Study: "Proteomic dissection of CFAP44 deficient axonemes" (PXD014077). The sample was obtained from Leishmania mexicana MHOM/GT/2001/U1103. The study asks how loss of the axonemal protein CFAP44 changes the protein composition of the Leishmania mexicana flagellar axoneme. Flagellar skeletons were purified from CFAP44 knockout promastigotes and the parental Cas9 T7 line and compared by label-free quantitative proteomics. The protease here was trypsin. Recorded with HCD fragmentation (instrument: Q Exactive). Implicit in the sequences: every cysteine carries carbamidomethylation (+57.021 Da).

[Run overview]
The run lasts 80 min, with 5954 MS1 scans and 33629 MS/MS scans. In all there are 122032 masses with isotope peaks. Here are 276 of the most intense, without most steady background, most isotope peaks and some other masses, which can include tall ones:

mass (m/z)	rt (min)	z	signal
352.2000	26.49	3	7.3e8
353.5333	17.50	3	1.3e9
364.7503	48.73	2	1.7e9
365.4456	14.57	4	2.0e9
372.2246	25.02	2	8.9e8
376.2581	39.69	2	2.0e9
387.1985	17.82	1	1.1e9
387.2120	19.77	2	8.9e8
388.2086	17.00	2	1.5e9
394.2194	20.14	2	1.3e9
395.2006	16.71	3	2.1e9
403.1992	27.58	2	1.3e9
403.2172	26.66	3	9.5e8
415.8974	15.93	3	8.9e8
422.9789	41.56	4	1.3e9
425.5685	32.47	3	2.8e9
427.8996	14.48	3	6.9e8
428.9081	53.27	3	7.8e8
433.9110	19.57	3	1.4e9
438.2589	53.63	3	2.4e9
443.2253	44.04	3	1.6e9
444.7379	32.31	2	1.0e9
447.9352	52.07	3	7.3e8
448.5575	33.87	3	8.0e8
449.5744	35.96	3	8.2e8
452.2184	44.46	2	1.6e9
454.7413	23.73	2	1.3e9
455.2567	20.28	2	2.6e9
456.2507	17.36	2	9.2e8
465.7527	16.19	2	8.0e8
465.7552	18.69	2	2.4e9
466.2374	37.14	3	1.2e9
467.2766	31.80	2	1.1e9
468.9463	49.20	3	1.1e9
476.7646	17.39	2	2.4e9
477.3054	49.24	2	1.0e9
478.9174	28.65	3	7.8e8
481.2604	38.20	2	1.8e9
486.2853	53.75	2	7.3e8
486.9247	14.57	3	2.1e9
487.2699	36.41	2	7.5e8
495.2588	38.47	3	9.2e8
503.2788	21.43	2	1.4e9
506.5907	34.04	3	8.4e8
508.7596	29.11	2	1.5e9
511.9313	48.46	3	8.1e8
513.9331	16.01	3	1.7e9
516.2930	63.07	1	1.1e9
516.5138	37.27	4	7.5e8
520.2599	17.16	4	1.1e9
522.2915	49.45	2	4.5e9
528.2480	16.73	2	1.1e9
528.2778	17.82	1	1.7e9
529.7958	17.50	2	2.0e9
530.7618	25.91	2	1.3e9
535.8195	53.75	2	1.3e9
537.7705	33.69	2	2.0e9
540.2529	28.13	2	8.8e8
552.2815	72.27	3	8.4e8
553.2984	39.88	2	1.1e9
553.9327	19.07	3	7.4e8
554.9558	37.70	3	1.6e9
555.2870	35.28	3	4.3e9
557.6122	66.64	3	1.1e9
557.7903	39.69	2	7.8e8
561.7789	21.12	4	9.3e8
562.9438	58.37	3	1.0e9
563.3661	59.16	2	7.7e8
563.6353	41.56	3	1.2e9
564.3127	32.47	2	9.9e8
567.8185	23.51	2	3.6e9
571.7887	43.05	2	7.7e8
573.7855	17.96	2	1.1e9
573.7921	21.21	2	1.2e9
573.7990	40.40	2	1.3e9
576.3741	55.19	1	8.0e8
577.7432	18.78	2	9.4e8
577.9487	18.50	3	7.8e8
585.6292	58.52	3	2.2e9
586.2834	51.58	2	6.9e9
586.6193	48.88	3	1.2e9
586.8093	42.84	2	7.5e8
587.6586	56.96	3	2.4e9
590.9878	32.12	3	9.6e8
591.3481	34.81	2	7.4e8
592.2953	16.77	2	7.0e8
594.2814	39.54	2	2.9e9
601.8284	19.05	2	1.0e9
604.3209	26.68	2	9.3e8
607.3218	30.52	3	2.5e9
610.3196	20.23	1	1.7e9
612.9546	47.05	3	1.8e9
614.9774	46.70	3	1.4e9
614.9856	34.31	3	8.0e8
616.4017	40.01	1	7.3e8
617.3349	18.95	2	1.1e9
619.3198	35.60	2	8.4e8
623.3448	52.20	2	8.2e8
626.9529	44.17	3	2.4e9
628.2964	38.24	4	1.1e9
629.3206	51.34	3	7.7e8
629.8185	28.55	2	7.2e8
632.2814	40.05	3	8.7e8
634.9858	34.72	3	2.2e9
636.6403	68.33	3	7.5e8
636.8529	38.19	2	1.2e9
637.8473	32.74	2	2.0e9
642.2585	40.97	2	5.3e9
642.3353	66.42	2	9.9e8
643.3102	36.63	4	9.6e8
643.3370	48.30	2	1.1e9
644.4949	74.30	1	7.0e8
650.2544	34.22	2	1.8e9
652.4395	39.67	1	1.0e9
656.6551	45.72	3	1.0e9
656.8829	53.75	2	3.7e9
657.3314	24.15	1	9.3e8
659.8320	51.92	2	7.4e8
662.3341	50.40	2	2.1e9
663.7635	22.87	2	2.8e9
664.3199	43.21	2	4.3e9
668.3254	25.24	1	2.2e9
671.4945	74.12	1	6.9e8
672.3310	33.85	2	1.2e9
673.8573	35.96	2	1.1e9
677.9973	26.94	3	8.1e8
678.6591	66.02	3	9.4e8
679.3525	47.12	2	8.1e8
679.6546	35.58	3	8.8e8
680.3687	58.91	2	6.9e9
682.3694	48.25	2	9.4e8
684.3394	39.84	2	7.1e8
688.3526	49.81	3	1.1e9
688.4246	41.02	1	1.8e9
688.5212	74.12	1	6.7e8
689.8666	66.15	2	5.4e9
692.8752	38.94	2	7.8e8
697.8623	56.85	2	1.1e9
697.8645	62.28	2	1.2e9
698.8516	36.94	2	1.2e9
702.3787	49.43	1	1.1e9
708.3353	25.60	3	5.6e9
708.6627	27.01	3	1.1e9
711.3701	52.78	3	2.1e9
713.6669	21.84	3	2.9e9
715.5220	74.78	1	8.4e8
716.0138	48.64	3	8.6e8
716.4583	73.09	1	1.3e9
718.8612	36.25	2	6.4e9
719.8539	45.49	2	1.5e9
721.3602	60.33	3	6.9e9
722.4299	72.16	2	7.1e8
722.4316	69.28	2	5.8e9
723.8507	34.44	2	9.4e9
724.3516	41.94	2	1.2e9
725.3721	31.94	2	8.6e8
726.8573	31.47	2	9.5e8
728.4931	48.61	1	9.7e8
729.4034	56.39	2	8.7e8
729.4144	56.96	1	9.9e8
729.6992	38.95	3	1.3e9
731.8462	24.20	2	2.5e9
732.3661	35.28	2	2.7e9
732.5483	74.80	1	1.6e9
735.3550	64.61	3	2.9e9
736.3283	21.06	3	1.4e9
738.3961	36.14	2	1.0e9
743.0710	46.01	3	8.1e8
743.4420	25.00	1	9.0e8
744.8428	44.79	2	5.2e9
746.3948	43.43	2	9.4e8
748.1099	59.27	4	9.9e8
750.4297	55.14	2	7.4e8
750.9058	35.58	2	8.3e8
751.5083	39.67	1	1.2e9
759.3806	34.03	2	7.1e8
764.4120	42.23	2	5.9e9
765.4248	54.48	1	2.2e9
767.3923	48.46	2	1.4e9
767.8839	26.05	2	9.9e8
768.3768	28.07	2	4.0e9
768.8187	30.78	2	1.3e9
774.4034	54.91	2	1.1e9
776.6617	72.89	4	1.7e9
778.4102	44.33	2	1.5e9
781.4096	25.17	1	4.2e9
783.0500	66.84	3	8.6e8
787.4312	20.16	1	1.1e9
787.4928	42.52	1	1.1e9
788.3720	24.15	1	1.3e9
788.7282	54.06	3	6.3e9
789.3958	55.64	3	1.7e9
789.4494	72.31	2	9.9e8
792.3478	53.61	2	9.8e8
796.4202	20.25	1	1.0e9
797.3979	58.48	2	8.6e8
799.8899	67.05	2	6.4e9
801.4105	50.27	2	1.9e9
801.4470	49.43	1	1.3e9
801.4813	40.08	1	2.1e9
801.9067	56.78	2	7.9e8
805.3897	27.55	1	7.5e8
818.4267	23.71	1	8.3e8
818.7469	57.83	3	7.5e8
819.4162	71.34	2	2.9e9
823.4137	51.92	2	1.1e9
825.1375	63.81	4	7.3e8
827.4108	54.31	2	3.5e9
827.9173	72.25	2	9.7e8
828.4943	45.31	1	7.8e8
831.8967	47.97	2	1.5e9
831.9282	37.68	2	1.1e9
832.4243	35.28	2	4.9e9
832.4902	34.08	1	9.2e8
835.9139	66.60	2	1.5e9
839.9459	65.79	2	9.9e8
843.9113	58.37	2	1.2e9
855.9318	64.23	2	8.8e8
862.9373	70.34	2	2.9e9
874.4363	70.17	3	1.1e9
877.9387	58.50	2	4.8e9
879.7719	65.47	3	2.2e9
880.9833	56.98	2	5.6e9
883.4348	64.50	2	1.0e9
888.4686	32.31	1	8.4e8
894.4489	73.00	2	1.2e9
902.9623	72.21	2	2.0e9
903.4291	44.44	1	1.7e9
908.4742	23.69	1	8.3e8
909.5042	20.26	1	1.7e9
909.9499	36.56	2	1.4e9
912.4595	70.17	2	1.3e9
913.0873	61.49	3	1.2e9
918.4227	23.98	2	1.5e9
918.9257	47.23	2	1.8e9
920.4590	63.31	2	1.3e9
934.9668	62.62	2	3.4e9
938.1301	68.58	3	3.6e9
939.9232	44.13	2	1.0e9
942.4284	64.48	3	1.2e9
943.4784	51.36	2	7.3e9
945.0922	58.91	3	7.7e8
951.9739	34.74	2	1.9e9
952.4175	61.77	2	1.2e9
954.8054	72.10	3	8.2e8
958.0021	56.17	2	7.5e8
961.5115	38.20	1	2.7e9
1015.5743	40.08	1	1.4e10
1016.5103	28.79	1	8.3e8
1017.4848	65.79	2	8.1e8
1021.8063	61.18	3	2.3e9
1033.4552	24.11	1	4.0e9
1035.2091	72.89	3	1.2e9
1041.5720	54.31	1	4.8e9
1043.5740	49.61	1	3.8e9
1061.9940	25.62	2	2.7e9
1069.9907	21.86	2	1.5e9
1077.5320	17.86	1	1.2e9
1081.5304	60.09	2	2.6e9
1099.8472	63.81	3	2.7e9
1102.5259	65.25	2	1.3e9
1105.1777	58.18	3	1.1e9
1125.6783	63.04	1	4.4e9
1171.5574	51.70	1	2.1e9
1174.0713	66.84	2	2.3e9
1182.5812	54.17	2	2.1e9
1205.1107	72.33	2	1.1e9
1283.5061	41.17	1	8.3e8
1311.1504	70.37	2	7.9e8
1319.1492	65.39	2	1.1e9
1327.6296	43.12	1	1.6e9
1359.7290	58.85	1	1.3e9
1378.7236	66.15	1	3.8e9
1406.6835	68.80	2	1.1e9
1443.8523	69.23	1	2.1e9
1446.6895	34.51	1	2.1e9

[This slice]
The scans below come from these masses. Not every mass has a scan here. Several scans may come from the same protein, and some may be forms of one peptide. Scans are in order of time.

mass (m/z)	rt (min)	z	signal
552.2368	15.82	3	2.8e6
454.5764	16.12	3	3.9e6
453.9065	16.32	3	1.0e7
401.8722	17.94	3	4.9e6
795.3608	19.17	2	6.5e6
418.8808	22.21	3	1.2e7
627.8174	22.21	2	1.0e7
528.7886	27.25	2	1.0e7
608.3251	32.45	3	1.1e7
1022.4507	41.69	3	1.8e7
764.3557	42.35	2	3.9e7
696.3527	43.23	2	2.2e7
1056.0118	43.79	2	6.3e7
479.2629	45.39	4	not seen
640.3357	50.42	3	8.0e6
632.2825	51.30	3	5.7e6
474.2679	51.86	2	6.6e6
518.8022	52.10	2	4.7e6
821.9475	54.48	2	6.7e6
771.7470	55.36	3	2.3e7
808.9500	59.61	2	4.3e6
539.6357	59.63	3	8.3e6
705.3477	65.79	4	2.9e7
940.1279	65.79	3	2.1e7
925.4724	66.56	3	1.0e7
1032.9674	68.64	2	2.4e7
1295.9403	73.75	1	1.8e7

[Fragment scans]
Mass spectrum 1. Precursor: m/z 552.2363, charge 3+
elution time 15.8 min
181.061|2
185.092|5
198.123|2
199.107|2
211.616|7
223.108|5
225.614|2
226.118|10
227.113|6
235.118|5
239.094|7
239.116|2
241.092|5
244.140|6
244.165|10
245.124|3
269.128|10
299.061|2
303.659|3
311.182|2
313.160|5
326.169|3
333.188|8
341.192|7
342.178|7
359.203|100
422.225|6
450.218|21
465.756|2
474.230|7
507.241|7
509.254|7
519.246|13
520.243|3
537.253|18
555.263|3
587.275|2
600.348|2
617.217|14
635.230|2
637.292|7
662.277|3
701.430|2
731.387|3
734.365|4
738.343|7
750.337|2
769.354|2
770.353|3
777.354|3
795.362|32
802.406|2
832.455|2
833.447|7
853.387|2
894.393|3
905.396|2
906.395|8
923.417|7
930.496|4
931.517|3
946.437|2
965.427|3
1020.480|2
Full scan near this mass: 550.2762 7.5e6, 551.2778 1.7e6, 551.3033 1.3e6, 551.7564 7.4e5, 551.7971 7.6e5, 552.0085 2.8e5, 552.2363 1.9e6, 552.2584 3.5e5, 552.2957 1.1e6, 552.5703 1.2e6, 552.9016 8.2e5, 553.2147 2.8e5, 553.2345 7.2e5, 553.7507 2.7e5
Peptide call: no reliable match

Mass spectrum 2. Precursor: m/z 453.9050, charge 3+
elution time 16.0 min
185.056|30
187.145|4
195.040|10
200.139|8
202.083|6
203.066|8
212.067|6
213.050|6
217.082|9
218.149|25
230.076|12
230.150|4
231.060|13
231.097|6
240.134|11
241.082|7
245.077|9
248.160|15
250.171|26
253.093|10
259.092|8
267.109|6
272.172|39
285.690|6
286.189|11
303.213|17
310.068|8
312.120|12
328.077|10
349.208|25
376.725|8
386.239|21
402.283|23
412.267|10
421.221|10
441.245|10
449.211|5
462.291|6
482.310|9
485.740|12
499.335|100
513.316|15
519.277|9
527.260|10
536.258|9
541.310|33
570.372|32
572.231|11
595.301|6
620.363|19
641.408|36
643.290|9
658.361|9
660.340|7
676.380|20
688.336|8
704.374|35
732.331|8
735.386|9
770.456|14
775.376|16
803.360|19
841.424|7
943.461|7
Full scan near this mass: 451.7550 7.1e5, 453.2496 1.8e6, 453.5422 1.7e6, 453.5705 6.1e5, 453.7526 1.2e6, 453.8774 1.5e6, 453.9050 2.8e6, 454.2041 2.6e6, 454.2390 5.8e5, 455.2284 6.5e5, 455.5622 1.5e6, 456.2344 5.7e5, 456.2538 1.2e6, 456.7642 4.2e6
Peptide call: RAIAEYHETAAK
Confidence: confident
From: Saccharopine dehydrogenase NADP binding domain-containing protein (LMXM_28_0380, E9AZJ9)
Marked peaks: 218.149 = y2, 519.277 = y5, 412.267 = b4, 541.310 = b5, 704.374 = b6, 841.424 = b7, 421.221 = b7(2+), 485.740 = b8(2+), 536.258 = b9(2+), 200.139 = y2-H2O, 527.260 = b9-H2O(2+), 513.316 = a5, 676.380 = a6

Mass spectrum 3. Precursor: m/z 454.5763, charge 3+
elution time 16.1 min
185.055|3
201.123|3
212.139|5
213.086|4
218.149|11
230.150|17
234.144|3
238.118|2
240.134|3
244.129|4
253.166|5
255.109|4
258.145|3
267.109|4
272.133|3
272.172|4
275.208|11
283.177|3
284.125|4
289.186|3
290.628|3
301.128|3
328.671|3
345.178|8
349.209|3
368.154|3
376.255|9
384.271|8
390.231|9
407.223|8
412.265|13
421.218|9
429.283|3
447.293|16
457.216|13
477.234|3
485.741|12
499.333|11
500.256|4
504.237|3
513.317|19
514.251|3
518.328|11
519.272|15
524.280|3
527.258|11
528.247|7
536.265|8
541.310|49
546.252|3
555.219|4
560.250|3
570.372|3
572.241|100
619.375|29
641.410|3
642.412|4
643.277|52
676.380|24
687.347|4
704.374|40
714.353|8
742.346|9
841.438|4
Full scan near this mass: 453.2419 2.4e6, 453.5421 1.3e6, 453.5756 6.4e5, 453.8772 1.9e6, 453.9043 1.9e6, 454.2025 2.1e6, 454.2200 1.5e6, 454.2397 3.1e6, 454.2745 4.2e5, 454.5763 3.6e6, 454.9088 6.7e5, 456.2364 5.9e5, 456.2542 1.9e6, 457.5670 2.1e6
Peptide call: RAIAEYHETAAK as its M+2 isotope
Confidence: probable
From: Saccharopine dehydrogenase NADP binding domain-containing protein (LMXM_28_0380, E9AZJ9)
Marked peaks: 218.149 = y2, 289.186 = y3, 390.231 = y4, 519.272 = y5, 328.671 = y6(2+), 412.265 = b4, 541.310 = b5, 704.374 = b6, 841.438 = b7, 421.218 = b7(2+), 485.741 = b8(2+), 536.265 = b9(2+), 201.123 = y2-NH3, 524.280 = b5-NH3, 687.347 = b6-NH3, 477.234 = b8-NH3(2+), 527.258 = b9-H2O(2+), 384.271 = a4, 676.380 = a6, 244.129 = internal TAA, 368.154 = internal HET
Probable second peptide in the scan: DRANDAVTAATKK (3+), giving 272.133 = b2, 275.208 = y2, 376.255 = y3, 447.293 = y4, 457.216 = b4, 518.328 = y5, 572.241 = b5, 619.375 = y6, 643.277 = b6, 742.346 = b7

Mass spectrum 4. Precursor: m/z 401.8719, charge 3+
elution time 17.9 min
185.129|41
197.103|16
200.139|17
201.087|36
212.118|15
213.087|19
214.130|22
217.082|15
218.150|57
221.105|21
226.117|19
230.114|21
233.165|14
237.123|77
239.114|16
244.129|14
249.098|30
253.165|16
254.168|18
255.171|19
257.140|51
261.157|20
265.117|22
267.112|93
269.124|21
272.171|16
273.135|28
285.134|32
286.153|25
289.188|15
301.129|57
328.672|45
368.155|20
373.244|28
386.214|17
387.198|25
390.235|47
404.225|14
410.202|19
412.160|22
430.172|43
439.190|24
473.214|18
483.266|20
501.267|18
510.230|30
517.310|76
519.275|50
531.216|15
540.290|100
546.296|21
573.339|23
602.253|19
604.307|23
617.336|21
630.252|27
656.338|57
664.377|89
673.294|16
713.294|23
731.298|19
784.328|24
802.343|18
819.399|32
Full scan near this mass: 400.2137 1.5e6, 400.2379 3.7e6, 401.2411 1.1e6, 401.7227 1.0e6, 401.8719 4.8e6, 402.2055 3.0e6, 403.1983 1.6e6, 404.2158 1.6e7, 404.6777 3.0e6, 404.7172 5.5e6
Peptide call: AIAEYHETAAK
Confidence: confident
From: Saccharopine dehydrogenase NADP binding domain-containing protein (LMXM_28_0380, E9AZJ9)
Marked peaks: 218.150 = y2, 289.188 = y3, 390.235 = y4, 519.275 = y5, 656.338 = y6, 328.672 = y6(2+), 819.399 = y7, 410.202 = y7(2+), 185.129 = b2, 200.139 = y2-H2O, 501.267 = y5-H2O

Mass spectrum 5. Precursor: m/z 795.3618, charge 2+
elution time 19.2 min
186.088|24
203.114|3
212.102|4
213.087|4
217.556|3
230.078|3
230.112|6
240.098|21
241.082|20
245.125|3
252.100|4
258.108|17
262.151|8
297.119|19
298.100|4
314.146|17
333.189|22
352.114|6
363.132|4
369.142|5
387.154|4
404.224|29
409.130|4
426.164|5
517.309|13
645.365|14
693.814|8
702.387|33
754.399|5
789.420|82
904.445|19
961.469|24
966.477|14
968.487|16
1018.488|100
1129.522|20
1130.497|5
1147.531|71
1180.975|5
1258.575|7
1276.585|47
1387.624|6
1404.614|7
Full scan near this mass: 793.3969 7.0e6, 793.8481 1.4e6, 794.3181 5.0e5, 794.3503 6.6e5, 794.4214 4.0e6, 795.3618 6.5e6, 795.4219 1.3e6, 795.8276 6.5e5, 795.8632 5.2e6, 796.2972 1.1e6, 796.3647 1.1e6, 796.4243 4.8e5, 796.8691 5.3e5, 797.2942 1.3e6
Peptide call: GQQEEGGDSGGALAASR
Confidence: confident
From: U3 small nucleolar RNA-associated protein 6 N-terminal domain-containing protein (LMXM_34_1990, E9B677)
Marked peaks: 262.151 = y2, 333.189 = y3, 404.224 = y4, 517.309 = y5, 645.365 = y7, 702.387 = y8, 789.420 = y9, 904.445 = y10, 961.469 = y11, 1018.488 = y12, 1147.531 = y13, 1276.585 = y14, 186.088 = b2, 314.146 = b3, 245.125 = y2-NH3, 1129.522 = y13-H2O, 1130.497 = y13-NH3, 1258.575 = y14-H2O, 1387.624 = y15-NH3, 693.814 = y15-H2O(2+), 297.119 = b3-NH3, 426.164 = b4-NH3, 212.102 = internal AAS-H2O, 230.078 = internal GGD, 230.112 = internal AAS, 240.098 = internal QE-H2O, 258.108 = internal QE, 369.142 = internal QEE-H2O, 387.154 = internal QEE

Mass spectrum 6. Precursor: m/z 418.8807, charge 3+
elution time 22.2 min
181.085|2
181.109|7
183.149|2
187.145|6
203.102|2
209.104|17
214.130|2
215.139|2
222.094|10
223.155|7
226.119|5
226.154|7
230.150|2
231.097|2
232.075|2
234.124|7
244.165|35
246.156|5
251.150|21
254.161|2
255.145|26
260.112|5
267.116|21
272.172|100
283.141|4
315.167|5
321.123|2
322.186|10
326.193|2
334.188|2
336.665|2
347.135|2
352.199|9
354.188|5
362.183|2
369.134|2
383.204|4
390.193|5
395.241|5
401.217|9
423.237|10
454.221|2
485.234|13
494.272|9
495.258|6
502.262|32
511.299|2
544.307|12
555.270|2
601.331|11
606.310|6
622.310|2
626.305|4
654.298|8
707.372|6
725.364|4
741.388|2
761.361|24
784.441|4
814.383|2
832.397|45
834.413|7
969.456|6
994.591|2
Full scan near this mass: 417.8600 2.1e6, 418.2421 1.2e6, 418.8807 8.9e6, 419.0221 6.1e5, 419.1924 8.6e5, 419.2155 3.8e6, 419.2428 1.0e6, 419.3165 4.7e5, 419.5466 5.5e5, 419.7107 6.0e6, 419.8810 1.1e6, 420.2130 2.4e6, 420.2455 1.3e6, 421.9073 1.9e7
Peptide call: ATLHACVTEPR
Confidence: confident
From: U3 small nucleolar RNA-associated protein 6 N-terminal domain-containing protein (LMXM_34_1990, E9B677)
Marked peaks: 272.172 = y2, 401.217 = y3, 502.262 = y4, 601.331 = y5, 761.361 = y6, 832.397 = y7, 969.456 = y8, 485.234 = y8(2+), 423.237 = b4, 494.272 = b5, 654.298 = b6, 254.161 = y2-H2O, 255.145 = y2-NH3, 383.204 = y3-H2O, 814.383 = y7-H2O, 395.241 = a4, 626.305 = a6, 181.109 = internal HA-CO, 187.145 = internal TL-CO, 203.102 = internal TE-CO, 209.104 = internal HA, 215.139 = internal TL, 223.155 = internal LH-CO, 231.097 = internal TE, 232.075 = internal AC, 251.150 = internal LH, 322.186 = internal LHA, 334.188 = internal TLH-H2O, 352.199 = internal TLH, 369.134 = internal HAC

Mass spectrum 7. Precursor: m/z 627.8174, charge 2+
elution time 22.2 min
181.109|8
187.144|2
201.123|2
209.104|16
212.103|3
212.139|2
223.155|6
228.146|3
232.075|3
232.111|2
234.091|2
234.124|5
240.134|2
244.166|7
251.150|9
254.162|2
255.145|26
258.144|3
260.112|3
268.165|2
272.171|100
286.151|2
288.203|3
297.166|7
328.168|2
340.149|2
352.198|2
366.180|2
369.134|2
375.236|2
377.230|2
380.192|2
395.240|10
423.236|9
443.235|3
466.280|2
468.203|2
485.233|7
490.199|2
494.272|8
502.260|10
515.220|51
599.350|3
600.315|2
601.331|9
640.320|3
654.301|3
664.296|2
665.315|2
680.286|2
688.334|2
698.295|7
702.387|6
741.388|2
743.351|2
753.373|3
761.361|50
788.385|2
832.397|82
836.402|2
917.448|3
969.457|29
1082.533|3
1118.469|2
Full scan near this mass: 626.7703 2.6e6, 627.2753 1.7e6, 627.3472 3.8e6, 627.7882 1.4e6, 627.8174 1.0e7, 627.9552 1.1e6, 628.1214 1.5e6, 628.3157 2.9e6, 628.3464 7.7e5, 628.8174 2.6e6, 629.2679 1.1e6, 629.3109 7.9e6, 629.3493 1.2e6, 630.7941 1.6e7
The same neutral mass as scan 6, at another charge and at about the same time. The peaks in common include scan 6's b6, y2, y4, y5, y6, y7, y8 and y8(2+).
Peptide call: ATLHACVTEPR
Confidence: confident
From: U3 small nucleolar RNA-associated protein 6 N-terminal domain-containing protein (LMXM_34_1990, E9B677)
Marked peaks: 272.171 = y2, 502.260 = y4, 601.331 = y5, 761.361 = y6, 832.397 = y7, 969.457 = y8, 485.233 = y8(2+), 1082.533 = y9, 423.236 = b4, 494.272 = b5, 654.301 = b6, 753.373 = b7, 254.162 = y2-H2O, 255.145 = y2-NH3, 743.351 = y6-H2O, 268.165 = b3-H2O, 836.402 = b8-H2O, 395.240 = a4, 466.280 = a5, 181.109 = internal HA-CO, 201.123 = internal VT, 209.104 = internal HA, 223.155 = internal LH-CO, 232.075 = internal AC, 251.150 = internal LH, 352.198 = internal TLH, 369.134 = internal HAC, 468.203 = internal HACV, 490.199 = internal CVTE

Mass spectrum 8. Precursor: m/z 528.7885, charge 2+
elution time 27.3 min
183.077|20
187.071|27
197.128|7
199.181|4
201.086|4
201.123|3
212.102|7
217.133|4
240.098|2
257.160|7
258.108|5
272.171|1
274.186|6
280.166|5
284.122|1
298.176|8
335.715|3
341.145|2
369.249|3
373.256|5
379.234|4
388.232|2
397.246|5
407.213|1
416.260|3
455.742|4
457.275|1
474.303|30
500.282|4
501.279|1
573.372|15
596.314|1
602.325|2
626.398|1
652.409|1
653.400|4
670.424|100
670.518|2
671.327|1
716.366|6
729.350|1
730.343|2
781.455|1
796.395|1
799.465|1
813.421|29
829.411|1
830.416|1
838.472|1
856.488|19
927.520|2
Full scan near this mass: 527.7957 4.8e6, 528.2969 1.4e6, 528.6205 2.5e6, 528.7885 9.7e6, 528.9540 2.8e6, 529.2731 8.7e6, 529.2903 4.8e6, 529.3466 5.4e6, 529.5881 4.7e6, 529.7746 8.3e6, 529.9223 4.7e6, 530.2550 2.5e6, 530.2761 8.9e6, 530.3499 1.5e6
Peptide call: EAGEPVTVVR
Confidence: confident
From: Saccharopine dehydrogenase NADP binding domain-containing protein (LMXM_28_0380, E9AZJ9)
Marked peaks: 274.186 = y2, 373.256 = y3, 474.303 = y4, 573.372 = y5, 670.424 = y6, 335.715 = y6(2+), 799.465 = y7, 856.488 = y8, 927.520 = y9, 201.086 = b2, 258.108 = b3, 257.160 = y2-NH3, 457.275 = y4-NH3, 652.409 = y6-H2O, 653.400 = y6-NH3, 781.455 = y7-H2O, 838.472 = y8-H2O, 183.077 = b2-H2O, 240.098 = b3-H2O, 187.071 = internal GE, 197.128 = internal PV, 201.123 = internal VT, 280.166 = internal PVT-H2O, 284.122 = internal GEP, 298.176 = internal PVT, 397.246 = internal PVTV
Probable second peptide in the scan: FPPNGEAVAR (2+), giving 416.260 = y4, 602.325 = y6, 716.366 = y7, 813.421 = y8

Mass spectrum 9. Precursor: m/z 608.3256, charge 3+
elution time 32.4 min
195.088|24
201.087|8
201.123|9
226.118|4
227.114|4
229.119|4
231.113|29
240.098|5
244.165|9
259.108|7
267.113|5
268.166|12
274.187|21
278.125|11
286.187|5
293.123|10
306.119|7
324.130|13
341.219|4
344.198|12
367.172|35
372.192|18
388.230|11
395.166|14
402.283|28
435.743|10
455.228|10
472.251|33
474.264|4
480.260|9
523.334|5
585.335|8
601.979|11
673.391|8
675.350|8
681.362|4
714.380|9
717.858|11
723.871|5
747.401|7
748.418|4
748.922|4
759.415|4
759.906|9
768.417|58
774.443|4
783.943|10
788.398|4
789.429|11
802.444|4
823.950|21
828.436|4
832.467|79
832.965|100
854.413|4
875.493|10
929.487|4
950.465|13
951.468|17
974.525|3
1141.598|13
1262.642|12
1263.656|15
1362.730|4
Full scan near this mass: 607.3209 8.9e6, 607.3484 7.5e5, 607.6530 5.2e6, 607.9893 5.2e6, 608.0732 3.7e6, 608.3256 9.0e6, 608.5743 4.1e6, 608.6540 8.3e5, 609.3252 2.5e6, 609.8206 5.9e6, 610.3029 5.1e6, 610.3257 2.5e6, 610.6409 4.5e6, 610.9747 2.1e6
Peptide call: no reliable match
Some peaks fit a peptide that may have been co-isolated: RSLDIERPSYTNVNR (3+), giving 388.230 = y3, 472.251 = b4, 585.335 = b5, 714.380 = b6, 950.465 = y8

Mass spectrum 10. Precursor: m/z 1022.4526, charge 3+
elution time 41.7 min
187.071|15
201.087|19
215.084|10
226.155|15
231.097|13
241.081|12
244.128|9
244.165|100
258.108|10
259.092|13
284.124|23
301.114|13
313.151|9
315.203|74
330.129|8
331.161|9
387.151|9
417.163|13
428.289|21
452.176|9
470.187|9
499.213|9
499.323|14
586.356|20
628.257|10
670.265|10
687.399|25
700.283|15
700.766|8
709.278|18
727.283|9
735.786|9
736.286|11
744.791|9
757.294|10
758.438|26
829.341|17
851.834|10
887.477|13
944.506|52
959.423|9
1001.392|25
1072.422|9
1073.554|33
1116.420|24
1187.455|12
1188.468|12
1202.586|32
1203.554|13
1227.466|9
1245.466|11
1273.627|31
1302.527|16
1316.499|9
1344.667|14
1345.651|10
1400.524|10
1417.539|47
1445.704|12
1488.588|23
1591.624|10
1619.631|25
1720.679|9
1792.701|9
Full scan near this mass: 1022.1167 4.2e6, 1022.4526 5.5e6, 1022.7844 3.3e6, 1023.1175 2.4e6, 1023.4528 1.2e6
Peptide call: ATEDGDEENRANDAMTAAEEGEATSAIAPK as its M+1 isotope
Confidence: confident
From: U3 small nucleolar RNA-associated protein 6 N-terminal domain-containing protein (LMXM_34_1990, E9B677)
Marked peaks: 244.165 = y2, 315.203 = y3, 428.289 = y4, 499.323 = y5, 586.356 = y6, 687.399 = y7, 758.438 = y8, 887.477 = y9, 944.506 = y10, 1073.554 = y11, 1202.586 = y12, 1273.627 = y13, 1344.667 = y14, 1445.704 = y15, 417.163 = b4, 1188.468 = b11, 1302.527 = b12, 1417.539 = b13, 709.278 = b13(2+), 1488.588 = b14, 744.791 = b14(2+), 1619.631 = b15, 1720.679 = b16, 226.155 = y2-H2O, 284.124 = b3-H2O, 1400.524 = b13-NH3, 700.283 = b13-H2O(2+), 700.766 = b13-NH3(2+), 735.786 = b14-H2O(2+), 736.286 = b14-NH3(2+), 851.834 = b16-H2O(2+), 1591.624 = a15, 187.071 = internal DA, 201.087 = internal AE, 231.097 = internal TE, 241.081 = internal EE-H2O, 244.128 = internal TAA, 258.108 = internal GEA, 259.092 = internal EE, 301.114 = internal AND, 330.129 = internal AEE, 331.161 = internal ATSA, 387.151 = internal AEEG

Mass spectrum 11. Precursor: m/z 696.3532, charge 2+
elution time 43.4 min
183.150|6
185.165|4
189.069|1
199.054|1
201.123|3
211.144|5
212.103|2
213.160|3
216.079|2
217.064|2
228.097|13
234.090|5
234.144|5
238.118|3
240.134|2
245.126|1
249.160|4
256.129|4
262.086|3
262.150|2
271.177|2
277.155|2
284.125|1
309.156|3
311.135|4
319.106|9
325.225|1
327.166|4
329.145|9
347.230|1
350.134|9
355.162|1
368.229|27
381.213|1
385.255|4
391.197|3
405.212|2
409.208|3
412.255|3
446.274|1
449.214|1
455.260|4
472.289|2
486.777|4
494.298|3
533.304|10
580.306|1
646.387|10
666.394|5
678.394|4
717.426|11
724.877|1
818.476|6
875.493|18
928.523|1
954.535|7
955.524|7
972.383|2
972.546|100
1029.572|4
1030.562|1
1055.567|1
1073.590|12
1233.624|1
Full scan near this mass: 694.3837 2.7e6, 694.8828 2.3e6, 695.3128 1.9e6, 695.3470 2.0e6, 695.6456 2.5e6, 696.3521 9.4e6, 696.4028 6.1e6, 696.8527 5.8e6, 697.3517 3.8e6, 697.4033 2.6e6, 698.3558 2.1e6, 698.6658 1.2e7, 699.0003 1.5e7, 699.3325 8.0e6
Peptide call: SACTPGTALSALSR
Confidence: confident
From: U3 small nucleolar RNA-associated protein 6 N-terminal domain-containing protein (LMXM_34_1990, E9B677)
Marked peaks: 262.150 = y2, 446.274 = y4, 533.304 = y5, 646.387 = y6, 717.426 = y7, 818.476 = y8, 875.493 = y9, 972.546 = y10, 486.777 = y10(2+), 1073.590 = y11, 1233.624 = y12, 319.106 = b3, 245.126 = y2-NH3, 954.535 = y10-H2O, 955.524 = y10-NH3, 201.123 = internal LS, 234.090 = internal CT-CO, 238.118 = internal TPG-H2O, 256.129 = internal TPG, 262.086 = internal CT, 327.166 = internal PGTA

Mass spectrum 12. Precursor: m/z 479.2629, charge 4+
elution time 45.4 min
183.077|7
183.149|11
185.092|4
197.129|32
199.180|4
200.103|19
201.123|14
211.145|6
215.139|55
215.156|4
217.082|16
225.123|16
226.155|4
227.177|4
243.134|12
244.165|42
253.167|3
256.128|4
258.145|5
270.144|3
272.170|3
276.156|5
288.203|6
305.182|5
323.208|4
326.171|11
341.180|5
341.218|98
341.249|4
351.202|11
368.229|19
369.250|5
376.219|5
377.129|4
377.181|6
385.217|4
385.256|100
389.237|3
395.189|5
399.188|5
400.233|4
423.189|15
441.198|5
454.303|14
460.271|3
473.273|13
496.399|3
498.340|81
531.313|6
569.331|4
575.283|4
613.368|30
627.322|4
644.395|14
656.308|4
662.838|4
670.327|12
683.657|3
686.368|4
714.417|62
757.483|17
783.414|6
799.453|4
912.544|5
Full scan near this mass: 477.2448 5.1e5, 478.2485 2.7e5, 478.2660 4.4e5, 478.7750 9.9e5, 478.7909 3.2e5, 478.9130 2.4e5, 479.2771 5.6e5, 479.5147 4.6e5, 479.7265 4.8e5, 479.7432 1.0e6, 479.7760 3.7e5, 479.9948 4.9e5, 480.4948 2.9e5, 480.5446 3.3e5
Peptide call: LLHQHGLLPSVDMPASAK
Confidence: probable
From: U3 small nucleolar RNA-associated protein 6 N-terminal domain-containing protein (LMXM_34_1990, E9B677)
Marked peaks: 305.182 = y3, 376.219 = y4, 473.273 = y5, 227.177 = b2, 686.368 = b6, 799.453 = b7, 400.233 = b7(2+), 912.544 = b8, 201.123 = y2-NH3, 199.180 = a2
Probable second peptide in the scan: AQLLAAIEK (2+), giving 200.103 = b2, 276.156 = y2, 389.237 = y3, 531.313 = y5, 644.395 = y6, 757.483 = y7

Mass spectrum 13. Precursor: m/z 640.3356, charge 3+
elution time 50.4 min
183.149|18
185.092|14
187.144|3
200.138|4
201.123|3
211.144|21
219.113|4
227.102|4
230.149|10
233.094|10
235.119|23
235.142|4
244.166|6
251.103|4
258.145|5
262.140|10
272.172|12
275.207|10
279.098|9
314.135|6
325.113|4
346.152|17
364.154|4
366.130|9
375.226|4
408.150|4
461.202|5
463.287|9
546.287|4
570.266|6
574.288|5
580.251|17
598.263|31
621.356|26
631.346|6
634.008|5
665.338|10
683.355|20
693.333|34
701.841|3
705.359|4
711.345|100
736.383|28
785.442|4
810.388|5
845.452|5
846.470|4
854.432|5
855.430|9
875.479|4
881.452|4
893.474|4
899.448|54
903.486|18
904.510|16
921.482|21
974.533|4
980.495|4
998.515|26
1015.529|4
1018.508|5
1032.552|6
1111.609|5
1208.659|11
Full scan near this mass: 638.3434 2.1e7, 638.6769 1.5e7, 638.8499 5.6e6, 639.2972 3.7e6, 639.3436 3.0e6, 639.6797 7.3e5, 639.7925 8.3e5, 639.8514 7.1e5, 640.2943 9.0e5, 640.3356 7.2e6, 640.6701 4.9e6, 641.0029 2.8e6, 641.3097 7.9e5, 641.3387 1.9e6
Peptide call: HPESFLPLVYDGTSTKK
Confidence: confident
From: U3 small nucleolar RNA-associated protein 6 N-terminal domain-containing protein (LMXM_34_1990, E9B677)
Marked peaks: 275.207 = y2, 463.287 = y4, 621.356 = y6, 736.383 = y7, 899.448 = y8, 998.515 = y9, 1111.609 = y10, 1208.659 = y11, 235.119 = b2, 598.263 = b5, 711.345 = b6, 921.482 = b8, 980.495 = y9-H2O, 346.152 = b3-H2O, 580.251 = b5-H2O, 693.333 = b6-H2O, 570.266 = a5, 683.355 = a6, 183.149 = internal LP-CO, 211.144 = internal LP, 227.102 = internal PE, 230.149 = internal TK, 251.103 = internal YD-CO, 279.098 = internal YD, 314.135 = internal PES, 461.202 = internal PESF, 574.288 = internal PESFL

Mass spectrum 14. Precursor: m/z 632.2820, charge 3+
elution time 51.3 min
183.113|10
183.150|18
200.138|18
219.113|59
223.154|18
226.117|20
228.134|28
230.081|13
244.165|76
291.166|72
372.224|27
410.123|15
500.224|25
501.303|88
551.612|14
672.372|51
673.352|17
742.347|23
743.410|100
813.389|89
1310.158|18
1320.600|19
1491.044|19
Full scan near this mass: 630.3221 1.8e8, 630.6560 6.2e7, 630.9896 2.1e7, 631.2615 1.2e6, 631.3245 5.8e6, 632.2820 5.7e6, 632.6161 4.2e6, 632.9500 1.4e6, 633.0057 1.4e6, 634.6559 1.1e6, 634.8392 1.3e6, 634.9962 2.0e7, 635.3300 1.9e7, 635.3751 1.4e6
Peptide call: no peptide assigned
Some peaks fit a peptide that may have been co-isolated: FNHTIEALNLAGNPIGSK (3+), giving 291.166 = y3, 500.224 = b4, 501.303 = y5, 672.372 = y7, 742.347 = b6, 743.410 = y8, 813.389 = b7

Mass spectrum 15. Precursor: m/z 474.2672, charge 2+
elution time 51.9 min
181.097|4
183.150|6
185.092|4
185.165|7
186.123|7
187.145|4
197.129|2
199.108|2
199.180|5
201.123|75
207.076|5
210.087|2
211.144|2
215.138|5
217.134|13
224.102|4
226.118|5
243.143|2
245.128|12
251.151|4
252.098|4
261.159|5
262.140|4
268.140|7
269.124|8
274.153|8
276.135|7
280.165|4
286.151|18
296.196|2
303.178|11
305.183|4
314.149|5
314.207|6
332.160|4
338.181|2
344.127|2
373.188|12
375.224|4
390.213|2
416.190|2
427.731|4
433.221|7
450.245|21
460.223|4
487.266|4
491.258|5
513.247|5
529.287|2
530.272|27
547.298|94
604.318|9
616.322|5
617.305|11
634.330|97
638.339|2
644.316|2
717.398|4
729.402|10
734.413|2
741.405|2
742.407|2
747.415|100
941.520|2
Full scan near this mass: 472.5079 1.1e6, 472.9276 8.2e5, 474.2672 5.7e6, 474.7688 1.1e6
Peptide call: SLLSPFQR
Confidence: confident
From: Mitochondrial carrier protein (LMXM_19_1110, E9AS62)
Marked peaks: 303.178 = y2, 450.245 = y3, 547.298 = y4, 274.153 = y4(2+), 634.330 = y5, 747.415 = y6, 201.123 = b2, 314.207 = b3, 286.151 = y2-NH3, 433.221 = y3-NH3, 529.287 = y4-H2O, 530.272 = y4-NH3, 616.322 = y5-H2O, 617.305 = y5-NH3, 729.402 = y6-H2O, 296.196 = b3-H2O, 185.092 = internal SP, 217.134 = internal PF-CO, 245.128 = internal PF, 276.135 = internal FQ, 314.149 = internal SPF-H2O, 332.160 = internal SPF, 373.188 = internal PFQ

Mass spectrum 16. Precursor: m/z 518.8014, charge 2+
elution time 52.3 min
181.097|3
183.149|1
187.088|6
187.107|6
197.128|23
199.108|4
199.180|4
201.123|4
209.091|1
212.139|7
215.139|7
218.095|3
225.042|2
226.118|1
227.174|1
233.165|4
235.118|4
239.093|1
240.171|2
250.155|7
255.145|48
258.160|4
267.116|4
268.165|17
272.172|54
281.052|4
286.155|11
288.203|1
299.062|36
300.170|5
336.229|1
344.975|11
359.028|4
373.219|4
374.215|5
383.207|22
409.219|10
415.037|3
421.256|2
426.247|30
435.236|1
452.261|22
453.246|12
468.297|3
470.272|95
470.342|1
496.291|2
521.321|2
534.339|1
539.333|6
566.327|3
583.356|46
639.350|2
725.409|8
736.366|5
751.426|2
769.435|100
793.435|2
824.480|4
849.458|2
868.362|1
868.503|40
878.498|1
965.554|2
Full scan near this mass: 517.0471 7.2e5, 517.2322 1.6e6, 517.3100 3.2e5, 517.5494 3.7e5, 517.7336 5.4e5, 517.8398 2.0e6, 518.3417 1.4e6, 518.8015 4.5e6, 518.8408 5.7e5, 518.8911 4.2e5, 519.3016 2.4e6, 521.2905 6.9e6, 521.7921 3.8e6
Peptide call: APVWIPTPR
Confidence: confident
From: Choline dehydrogenase, like protein (LMXM_21_1563, E9AVE5)
Marked peaks: 272.172 = y2, 373.219 = y3, 470.272 = y4, 583.356 = y5, 769.435 = y6, 868.503 = y7, 965.554 = y8, 268.165 = b3, 255.145 = y2-NH3, 452.261 = y4-H2O, 453.246 = y4-NH3, 566.327 = y5-NH3, 751.426 = y6-H2O, 250.155 = b3-H2O, 240.171 = a3, 181.097 = internal PT-H2O, 197.128 = internal PV, 199.108 = internal PT, 258.160 = internal VW-CO, 286.155 = internal VW, 300.170 = internal WI, 383.207 = internal PVW, 496.291 = internal PVWI

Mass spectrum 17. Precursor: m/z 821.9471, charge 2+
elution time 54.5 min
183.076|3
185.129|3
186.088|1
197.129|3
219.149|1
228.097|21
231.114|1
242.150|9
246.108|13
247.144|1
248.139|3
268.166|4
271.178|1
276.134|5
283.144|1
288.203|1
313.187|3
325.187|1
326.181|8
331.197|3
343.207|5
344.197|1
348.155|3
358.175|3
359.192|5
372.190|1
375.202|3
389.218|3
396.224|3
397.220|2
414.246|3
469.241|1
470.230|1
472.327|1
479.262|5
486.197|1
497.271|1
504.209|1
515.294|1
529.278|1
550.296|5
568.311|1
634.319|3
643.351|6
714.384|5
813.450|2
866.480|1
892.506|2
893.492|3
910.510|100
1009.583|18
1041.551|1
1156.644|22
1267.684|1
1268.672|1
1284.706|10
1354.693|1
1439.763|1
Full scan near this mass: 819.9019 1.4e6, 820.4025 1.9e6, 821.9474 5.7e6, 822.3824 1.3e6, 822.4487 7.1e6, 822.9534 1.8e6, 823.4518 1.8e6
Peptide call: SSALQFVPVAGATAPAR
Confidence: confident
From: U3 small nucleolar RNA-associated protein 6 N-terminal domain-containing protein (LMXM_34_1990, E9B677)
Marked peaks: 343.207 = y3, 414.246 = y4, 515.294 = y5, 643.351 = y7, 714.384 = y8, 813.450 = y9, 910.510 = y10, 1009.583 = y11, 1156.644 = y12, 1284.706 = y13, 246.108 = b3, 359.192 = b4, 634.319 = b6, 326.181 = y3-NH3, 397.220 = y4-NH3, 568.311 = y6-H2O, 892.506 = y10-H2O, 893.492 = y10-NH3, 1267.684 = y13-NH3, 228.097 = b3-H2O, 469.241 = b5-H2O, 470.230 = b5-NH3, 331.197 = a4, 185.129 = internal AL, 197.129 = internal VP, 219.149 = internal FV-CO, 242.150 = internal LQ, 247.144 = internal FV, 248.139 = internal QF-CO, 268.166 = internal PVA, 276.134 = internal QF, 313.187 = internal ALQ, 325.187 = internal PVAG, 344.197 = internal FVP, 375.202 = internal QFV, 389.218 = internal LQF, 396.224 = internal PVAGA, 497.271 = internal PVAGAT

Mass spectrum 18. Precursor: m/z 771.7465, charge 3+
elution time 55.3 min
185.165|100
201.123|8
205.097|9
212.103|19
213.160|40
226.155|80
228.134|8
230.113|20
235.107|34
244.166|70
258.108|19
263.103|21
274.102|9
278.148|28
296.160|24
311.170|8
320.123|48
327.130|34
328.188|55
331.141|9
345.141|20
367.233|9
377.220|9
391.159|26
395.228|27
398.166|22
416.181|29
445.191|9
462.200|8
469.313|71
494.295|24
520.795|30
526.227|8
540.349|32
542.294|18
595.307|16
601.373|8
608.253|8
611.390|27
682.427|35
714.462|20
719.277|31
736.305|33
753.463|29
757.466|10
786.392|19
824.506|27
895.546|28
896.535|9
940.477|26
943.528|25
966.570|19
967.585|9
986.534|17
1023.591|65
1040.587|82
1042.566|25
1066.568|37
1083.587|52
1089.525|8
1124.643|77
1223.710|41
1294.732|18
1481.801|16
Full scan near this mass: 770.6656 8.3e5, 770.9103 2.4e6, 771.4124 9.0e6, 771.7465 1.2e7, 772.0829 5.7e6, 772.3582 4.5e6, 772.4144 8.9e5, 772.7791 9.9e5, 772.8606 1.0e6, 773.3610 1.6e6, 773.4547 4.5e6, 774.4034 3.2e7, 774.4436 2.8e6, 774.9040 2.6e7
Peptide call: unknown

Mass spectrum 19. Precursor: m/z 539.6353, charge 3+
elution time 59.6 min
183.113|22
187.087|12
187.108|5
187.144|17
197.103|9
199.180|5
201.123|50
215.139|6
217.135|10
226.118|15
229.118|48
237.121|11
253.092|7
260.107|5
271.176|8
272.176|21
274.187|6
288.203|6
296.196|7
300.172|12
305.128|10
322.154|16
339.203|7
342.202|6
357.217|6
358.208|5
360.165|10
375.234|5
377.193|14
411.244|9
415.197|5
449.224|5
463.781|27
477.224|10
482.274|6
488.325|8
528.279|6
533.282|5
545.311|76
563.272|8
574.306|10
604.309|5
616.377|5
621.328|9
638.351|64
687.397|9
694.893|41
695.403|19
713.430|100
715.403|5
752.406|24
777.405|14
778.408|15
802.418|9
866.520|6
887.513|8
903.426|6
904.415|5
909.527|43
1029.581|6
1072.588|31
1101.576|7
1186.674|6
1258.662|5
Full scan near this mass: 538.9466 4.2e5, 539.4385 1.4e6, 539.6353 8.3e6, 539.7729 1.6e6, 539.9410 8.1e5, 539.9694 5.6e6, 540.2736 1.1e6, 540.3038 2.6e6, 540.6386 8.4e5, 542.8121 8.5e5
Peptide call: LDLWYGRPQLSLR
Confidence: confident
From: Choline dehydrogenase, like protein (LMXM_21_1563, E9AVE5)
Marked peaks: 288.203 = y2, 375.234 = y3, 616.377 = y5, 713.430 = y6, 357.217 = y6(2+), 463.781 = y8(2+), 545.311 = y9(2+), 638.351 = y10(2+), 694.893 = y11(2+), 752.406 = y12(2+), 229.118 = b2, 342.202 = b3, 528.279 = b4, 271.176 = y2-NH3, 358.208 = y3-NH3, 909.527 = y8-NH3, 1072.588 = y9-NH3, 1258.662 = y10-NH3, 201.123 = a2, 226.118 = internal PQ, 272.176 = internal LW-CO, 300.172 = internal LW, 339.203 = internal PQL, 377.193 = internal YGR, 415.197 = internal DLW, 563.272 = internal WYGR

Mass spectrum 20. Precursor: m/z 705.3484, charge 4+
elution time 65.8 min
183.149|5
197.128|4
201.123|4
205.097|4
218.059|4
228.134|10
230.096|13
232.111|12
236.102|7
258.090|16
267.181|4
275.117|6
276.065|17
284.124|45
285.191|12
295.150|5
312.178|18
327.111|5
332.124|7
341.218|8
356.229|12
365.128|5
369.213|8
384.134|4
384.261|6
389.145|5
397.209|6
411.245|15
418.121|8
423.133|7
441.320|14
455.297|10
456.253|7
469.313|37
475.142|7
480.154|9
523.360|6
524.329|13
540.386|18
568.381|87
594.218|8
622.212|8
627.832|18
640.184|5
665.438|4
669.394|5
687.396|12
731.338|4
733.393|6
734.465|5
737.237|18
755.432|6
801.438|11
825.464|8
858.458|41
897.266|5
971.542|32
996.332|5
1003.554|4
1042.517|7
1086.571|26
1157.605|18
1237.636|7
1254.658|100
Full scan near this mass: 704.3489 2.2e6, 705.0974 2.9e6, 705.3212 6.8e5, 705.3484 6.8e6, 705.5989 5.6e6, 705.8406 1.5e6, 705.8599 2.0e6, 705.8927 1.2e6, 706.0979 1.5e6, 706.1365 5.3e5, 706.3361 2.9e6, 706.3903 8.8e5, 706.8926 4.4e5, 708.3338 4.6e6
Peptide call: KGVAIVPCCGFDCVPADLGNYLVHR as its M+1 isotope
Confidence: confident
From: Saccharopine dehydrogenase NADP binding domain-containing protein (LMXM_28_0380, E9AZJ9)
Marked peaks: 312.178 = y2, 411.245 = y3, 524.329 = y4, 687.396 = y5, 801.438 = y6, 858.458 = y7, 971.542 = y8, 1086.571 = y9, 1157.605 = y10, 1254.658 = y11, 627.832 = y11(2+), 285.191 = b3, 356.229 = b4, 469.313 = b5, 568.381 = b6, 665.438 = b7, 825.464 = b8, 1042.517 = b10, 295.150 = y2-NH3, 1237.636 = y11-NH3, 267.181 = b3-H2O, 441.320 = a5, 540.386 = a6, 197.128 = internal VP, 205.097 = internal GF, 218.059 = internal CG, 228.134 = internal GVA, 230.096 = internal PC-CO, 258.090 = internal PC, 276.065 = internal DC, 284.124 = internal PAD, 341.218 = internal GVAI, 365.128 = internal CGF, 397.209 = internal PADL, 418.121 = internal PCC, 423.133 = internal FDC, 475.142 = internal PCCG, 480.154 = internal CGFD, 622.212 = internal PCCGF, 737.237 = internal PCCGFD

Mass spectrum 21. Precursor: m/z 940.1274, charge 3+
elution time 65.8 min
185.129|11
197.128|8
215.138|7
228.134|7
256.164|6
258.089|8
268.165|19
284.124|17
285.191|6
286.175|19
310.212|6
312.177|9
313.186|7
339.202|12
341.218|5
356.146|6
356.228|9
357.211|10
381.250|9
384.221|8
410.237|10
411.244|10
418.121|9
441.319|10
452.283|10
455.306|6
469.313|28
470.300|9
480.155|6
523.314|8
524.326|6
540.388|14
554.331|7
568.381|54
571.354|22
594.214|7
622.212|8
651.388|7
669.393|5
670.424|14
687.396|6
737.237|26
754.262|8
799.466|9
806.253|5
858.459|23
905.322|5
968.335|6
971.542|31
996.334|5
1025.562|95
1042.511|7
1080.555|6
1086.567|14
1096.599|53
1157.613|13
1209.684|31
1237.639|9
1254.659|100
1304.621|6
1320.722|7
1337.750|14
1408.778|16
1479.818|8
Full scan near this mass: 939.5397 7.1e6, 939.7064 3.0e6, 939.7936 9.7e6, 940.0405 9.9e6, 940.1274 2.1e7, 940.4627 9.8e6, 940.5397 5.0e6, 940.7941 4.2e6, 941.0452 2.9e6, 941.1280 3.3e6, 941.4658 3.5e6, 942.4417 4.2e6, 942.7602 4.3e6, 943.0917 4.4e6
Peptide call: KGVAIVPCCGFDCVPADLGNYLVHR as its M+1 isotope
Confidence: confident
From: Saccharopine dehydrogenase NADP binding domain-containing protein (LMXM_28_0380, E9AZJ9)
Marked peaks: 312.177 = y2, 411.244 = y3, 524.326 = y4, 687.396 = y5, 858.459 = y7, 971.542 = y8, 1086.567 = y9, 1157.613 = y10, 1254.659 = y11, 285.191 = b3, 356.228 = b4, 469.313 = b5, 568.381 = b6, 1042.511 = b10, 1304.621 = b12, 1237.639 = y11-NH3, 268.165 = b3-NH3, 339.202 = b4-NH3, 452.283 = b5-NH3, 441.319 = a5, 540.388 = a6, 228.134 = internal GVA, 284.124 = internal PAD, 310.212 = internal IVP, 341.218 = internal GVAI, 381.250 = internal AIVP, 418.121 = internal PCC, 480.155 = internal CGFD, 622.212 = internal PCCGF, 737.237 = internal PCCGFD

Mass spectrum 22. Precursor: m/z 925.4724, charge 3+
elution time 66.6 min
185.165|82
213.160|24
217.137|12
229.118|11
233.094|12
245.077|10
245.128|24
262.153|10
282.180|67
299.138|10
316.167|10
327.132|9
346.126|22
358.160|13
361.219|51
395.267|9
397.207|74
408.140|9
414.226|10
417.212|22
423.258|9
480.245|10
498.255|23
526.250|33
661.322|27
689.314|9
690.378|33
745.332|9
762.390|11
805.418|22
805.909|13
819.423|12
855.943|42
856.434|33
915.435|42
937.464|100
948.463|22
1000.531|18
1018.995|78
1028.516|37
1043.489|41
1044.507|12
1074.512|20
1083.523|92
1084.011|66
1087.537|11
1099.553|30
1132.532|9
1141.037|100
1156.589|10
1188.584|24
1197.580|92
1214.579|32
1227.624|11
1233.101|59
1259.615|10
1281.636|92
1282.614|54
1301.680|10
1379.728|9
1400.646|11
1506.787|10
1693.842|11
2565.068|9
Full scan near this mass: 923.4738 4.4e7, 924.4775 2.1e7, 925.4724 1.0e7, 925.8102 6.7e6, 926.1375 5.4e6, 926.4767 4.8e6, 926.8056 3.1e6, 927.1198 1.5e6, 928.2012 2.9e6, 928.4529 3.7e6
Peptide call: LVPALDEYYTSGFLTREETVEVSR
Confidence: confident
From: U3 small nucleolar RNA-associated protein 6 N-terminal domain-containing protein (LMXM_34_1990, E9B677)
Marked peaks: 262.153 = y2, 361.219 = y3, 690.378 = y6, 819.423 = y7, 948.463 = y8, 805.418 = y14(2+), 855.943 = y15(2+), 937.464 = y16(2+), 1018.995 = y17(2+), 1083.523 = y18(2+), 1141.037 = y19(2+), 1197.580 = y20(2+), 1233.101 = y21(2+), 1281.636 = y22(2+), 213.160 = b2, 245.128 = y2-NH3, 1087.537 = y9-NH3, 1188.584 = y10-NH3, 1301.680 = y11-NH3, 1693.842 = y15-NH3, 1074.512 = y18-H2O(2+), 1132.532 = y19-NH3(2+), 185.165 = a2, 229.118 = internal LD, 245.077 = internal DE, 282.180 = internal PAL, 299.138 = internal YY-CO, 327.132 = internal YY, 358.160 = internal LDE, 397.207 = internal PALD, 408.140 = internal DEY, 526.250 = internal PALDE, 689.314 = internal PALDEY

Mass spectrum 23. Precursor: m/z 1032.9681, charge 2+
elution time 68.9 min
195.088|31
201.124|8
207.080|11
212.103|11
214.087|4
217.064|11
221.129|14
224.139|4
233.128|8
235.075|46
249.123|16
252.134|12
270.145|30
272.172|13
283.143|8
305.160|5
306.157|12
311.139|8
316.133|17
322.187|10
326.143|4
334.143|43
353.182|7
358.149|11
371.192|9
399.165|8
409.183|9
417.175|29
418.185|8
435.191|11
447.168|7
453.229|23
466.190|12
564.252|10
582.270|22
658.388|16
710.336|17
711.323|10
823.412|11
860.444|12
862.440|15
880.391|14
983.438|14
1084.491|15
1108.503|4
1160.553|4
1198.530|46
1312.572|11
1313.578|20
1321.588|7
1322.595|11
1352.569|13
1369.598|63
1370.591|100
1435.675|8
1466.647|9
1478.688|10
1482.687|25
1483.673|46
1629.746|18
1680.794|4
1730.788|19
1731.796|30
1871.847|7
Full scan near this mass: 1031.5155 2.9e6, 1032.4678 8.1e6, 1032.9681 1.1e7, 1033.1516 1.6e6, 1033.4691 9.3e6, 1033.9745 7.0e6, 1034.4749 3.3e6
Peptide call: not identified

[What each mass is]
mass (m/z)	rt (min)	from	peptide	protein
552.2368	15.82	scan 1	not assigned	-
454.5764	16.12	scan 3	RAIAEYHETAAK as its M+2 isotope	Saccharopine dehydrogenase NADP binding domain-containing protein (E9AZJ9)
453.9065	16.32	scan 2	RAIAEYHETAAK	Saccharopine dehydrogenase NADP binding domain-containing protein (E9AZJ9)
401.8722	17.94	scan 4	AIAEYHETAAK	Saccharopine dehydrogenase NADP binding domain-containing protein (E9AZJ9)
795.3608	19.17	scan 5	GQQEEGGDSGGALAASR	U3 small nucleolar RNA-associated protein 6 N-terminal domain-containing protein (E9B677)
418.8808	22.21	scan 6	ATLHACVTEPR	U3 small nucleolar RNA-associated protein 6 N-terminal domain-containing protein (E9B677)
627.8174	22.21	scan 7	ATLHACVTEPR	U3 small nucleolar RNA-associated protein 6 N-terminal domain-containing protein (E9B677)
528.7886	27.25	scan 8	EAGEPVTVVR	Saccharopine dehydrogenase NADP binding domain-containing protein (E9AZJ9)
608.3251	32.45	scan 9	not assigned	-
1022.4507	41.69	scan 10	ATEDGDEENRANDAMTAAEEGEATSAIAPK as its M+1 isotope	U3 small nucleolar RNA-associated protein 6 N-terminal domain-containing protein (E9B677)
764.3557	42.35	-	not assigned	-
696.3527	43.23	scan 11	SACTPGTALSALSR	U3 small nucleolar RNA-associated protein 6 N-terminal domain-containing protein (E9B677)
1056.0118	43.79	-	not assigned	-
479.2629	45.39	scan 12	LLHQHGLLPSVDMPASAK	U3 small nucleolar RNA-associated protein 6 N-terminal domain-containing protein (E9B677)
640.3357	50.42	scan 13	HPESFLPLVYDGTSTKK	U3 small nucleolar RNA-associated protein 6 N-terminal domain-containing protein (E9B677)
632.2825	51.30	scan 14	not assigned	-
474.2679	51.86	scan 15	SLLSPFQR	Mitochondrial carrier protein (E9AS62)
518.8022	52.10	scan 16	APVWIPTPR	Choline dehydrogenase, like protein (E9AVE5)
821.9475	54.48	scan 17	SSALQFVPVAGATAPAR	U3 small nucleolar RNA-associated protein 6 N-terminal domain-containing protein (E9B677)
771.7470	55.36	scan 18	not assigned	-
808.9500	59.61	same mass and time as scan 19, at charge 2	LDLWYGRPQLSLR	Choline dehydrogenase, like protein (E9AVE5)
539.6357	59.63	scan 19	LDLWYGRPQLSLR	Choline dehydrogenase, like protein (E9AVE5)
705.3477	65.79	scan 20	KGVAIVPCCGFDCVPADLGNYLVHR as its M+1 isotope	Saccharopine dehydrogenase NADP binding domain-containing protein (E9AZJ9)
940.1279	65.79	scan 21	KGVAIVPCCGFDCVPADLGNYLVHR as its M+1 isotope	Saccharopine dehydrogenase NADP binding domain-containing protein (E9AZJ9)
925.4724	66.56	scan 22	LVPALDEYYTSGFLTREETVEVSR	U3 small nucleolar RNA-associated protein 6 N-terminal domain-containing protein (E9B677)
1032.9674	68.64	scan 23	not assigned	-
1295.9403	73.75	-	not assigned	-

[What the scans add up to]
- Scans 2, 3, 4, 8, 20 and 21: 4 peptides of Saccharopine dehydrogenase NADP binding domain-containing protein (LMXM_28_0380, E9AZJ9). These scans cover residues 115-161 of its 392 residues.
- Scans 5, 6, 7, 10, 11, 12, 13, 17 and 22: 8 peptides of U3 small nucleolar RNA-associated protein 6 N-terminal domain-containing protein (LMXM_34_1990, E9B677). These scans cover residues 14-37, 217-246, 543-553, 658-674, 684-701, 736-752, 929-942 and 974-990 of its 1059 residues.
- Scans 16 and 19: 2 peptides of Choline dehydrogenase, like protein (LMXM_21_1563, E9AVE5). These scans cover residues 97-105 and 335-347 of its 535 residues.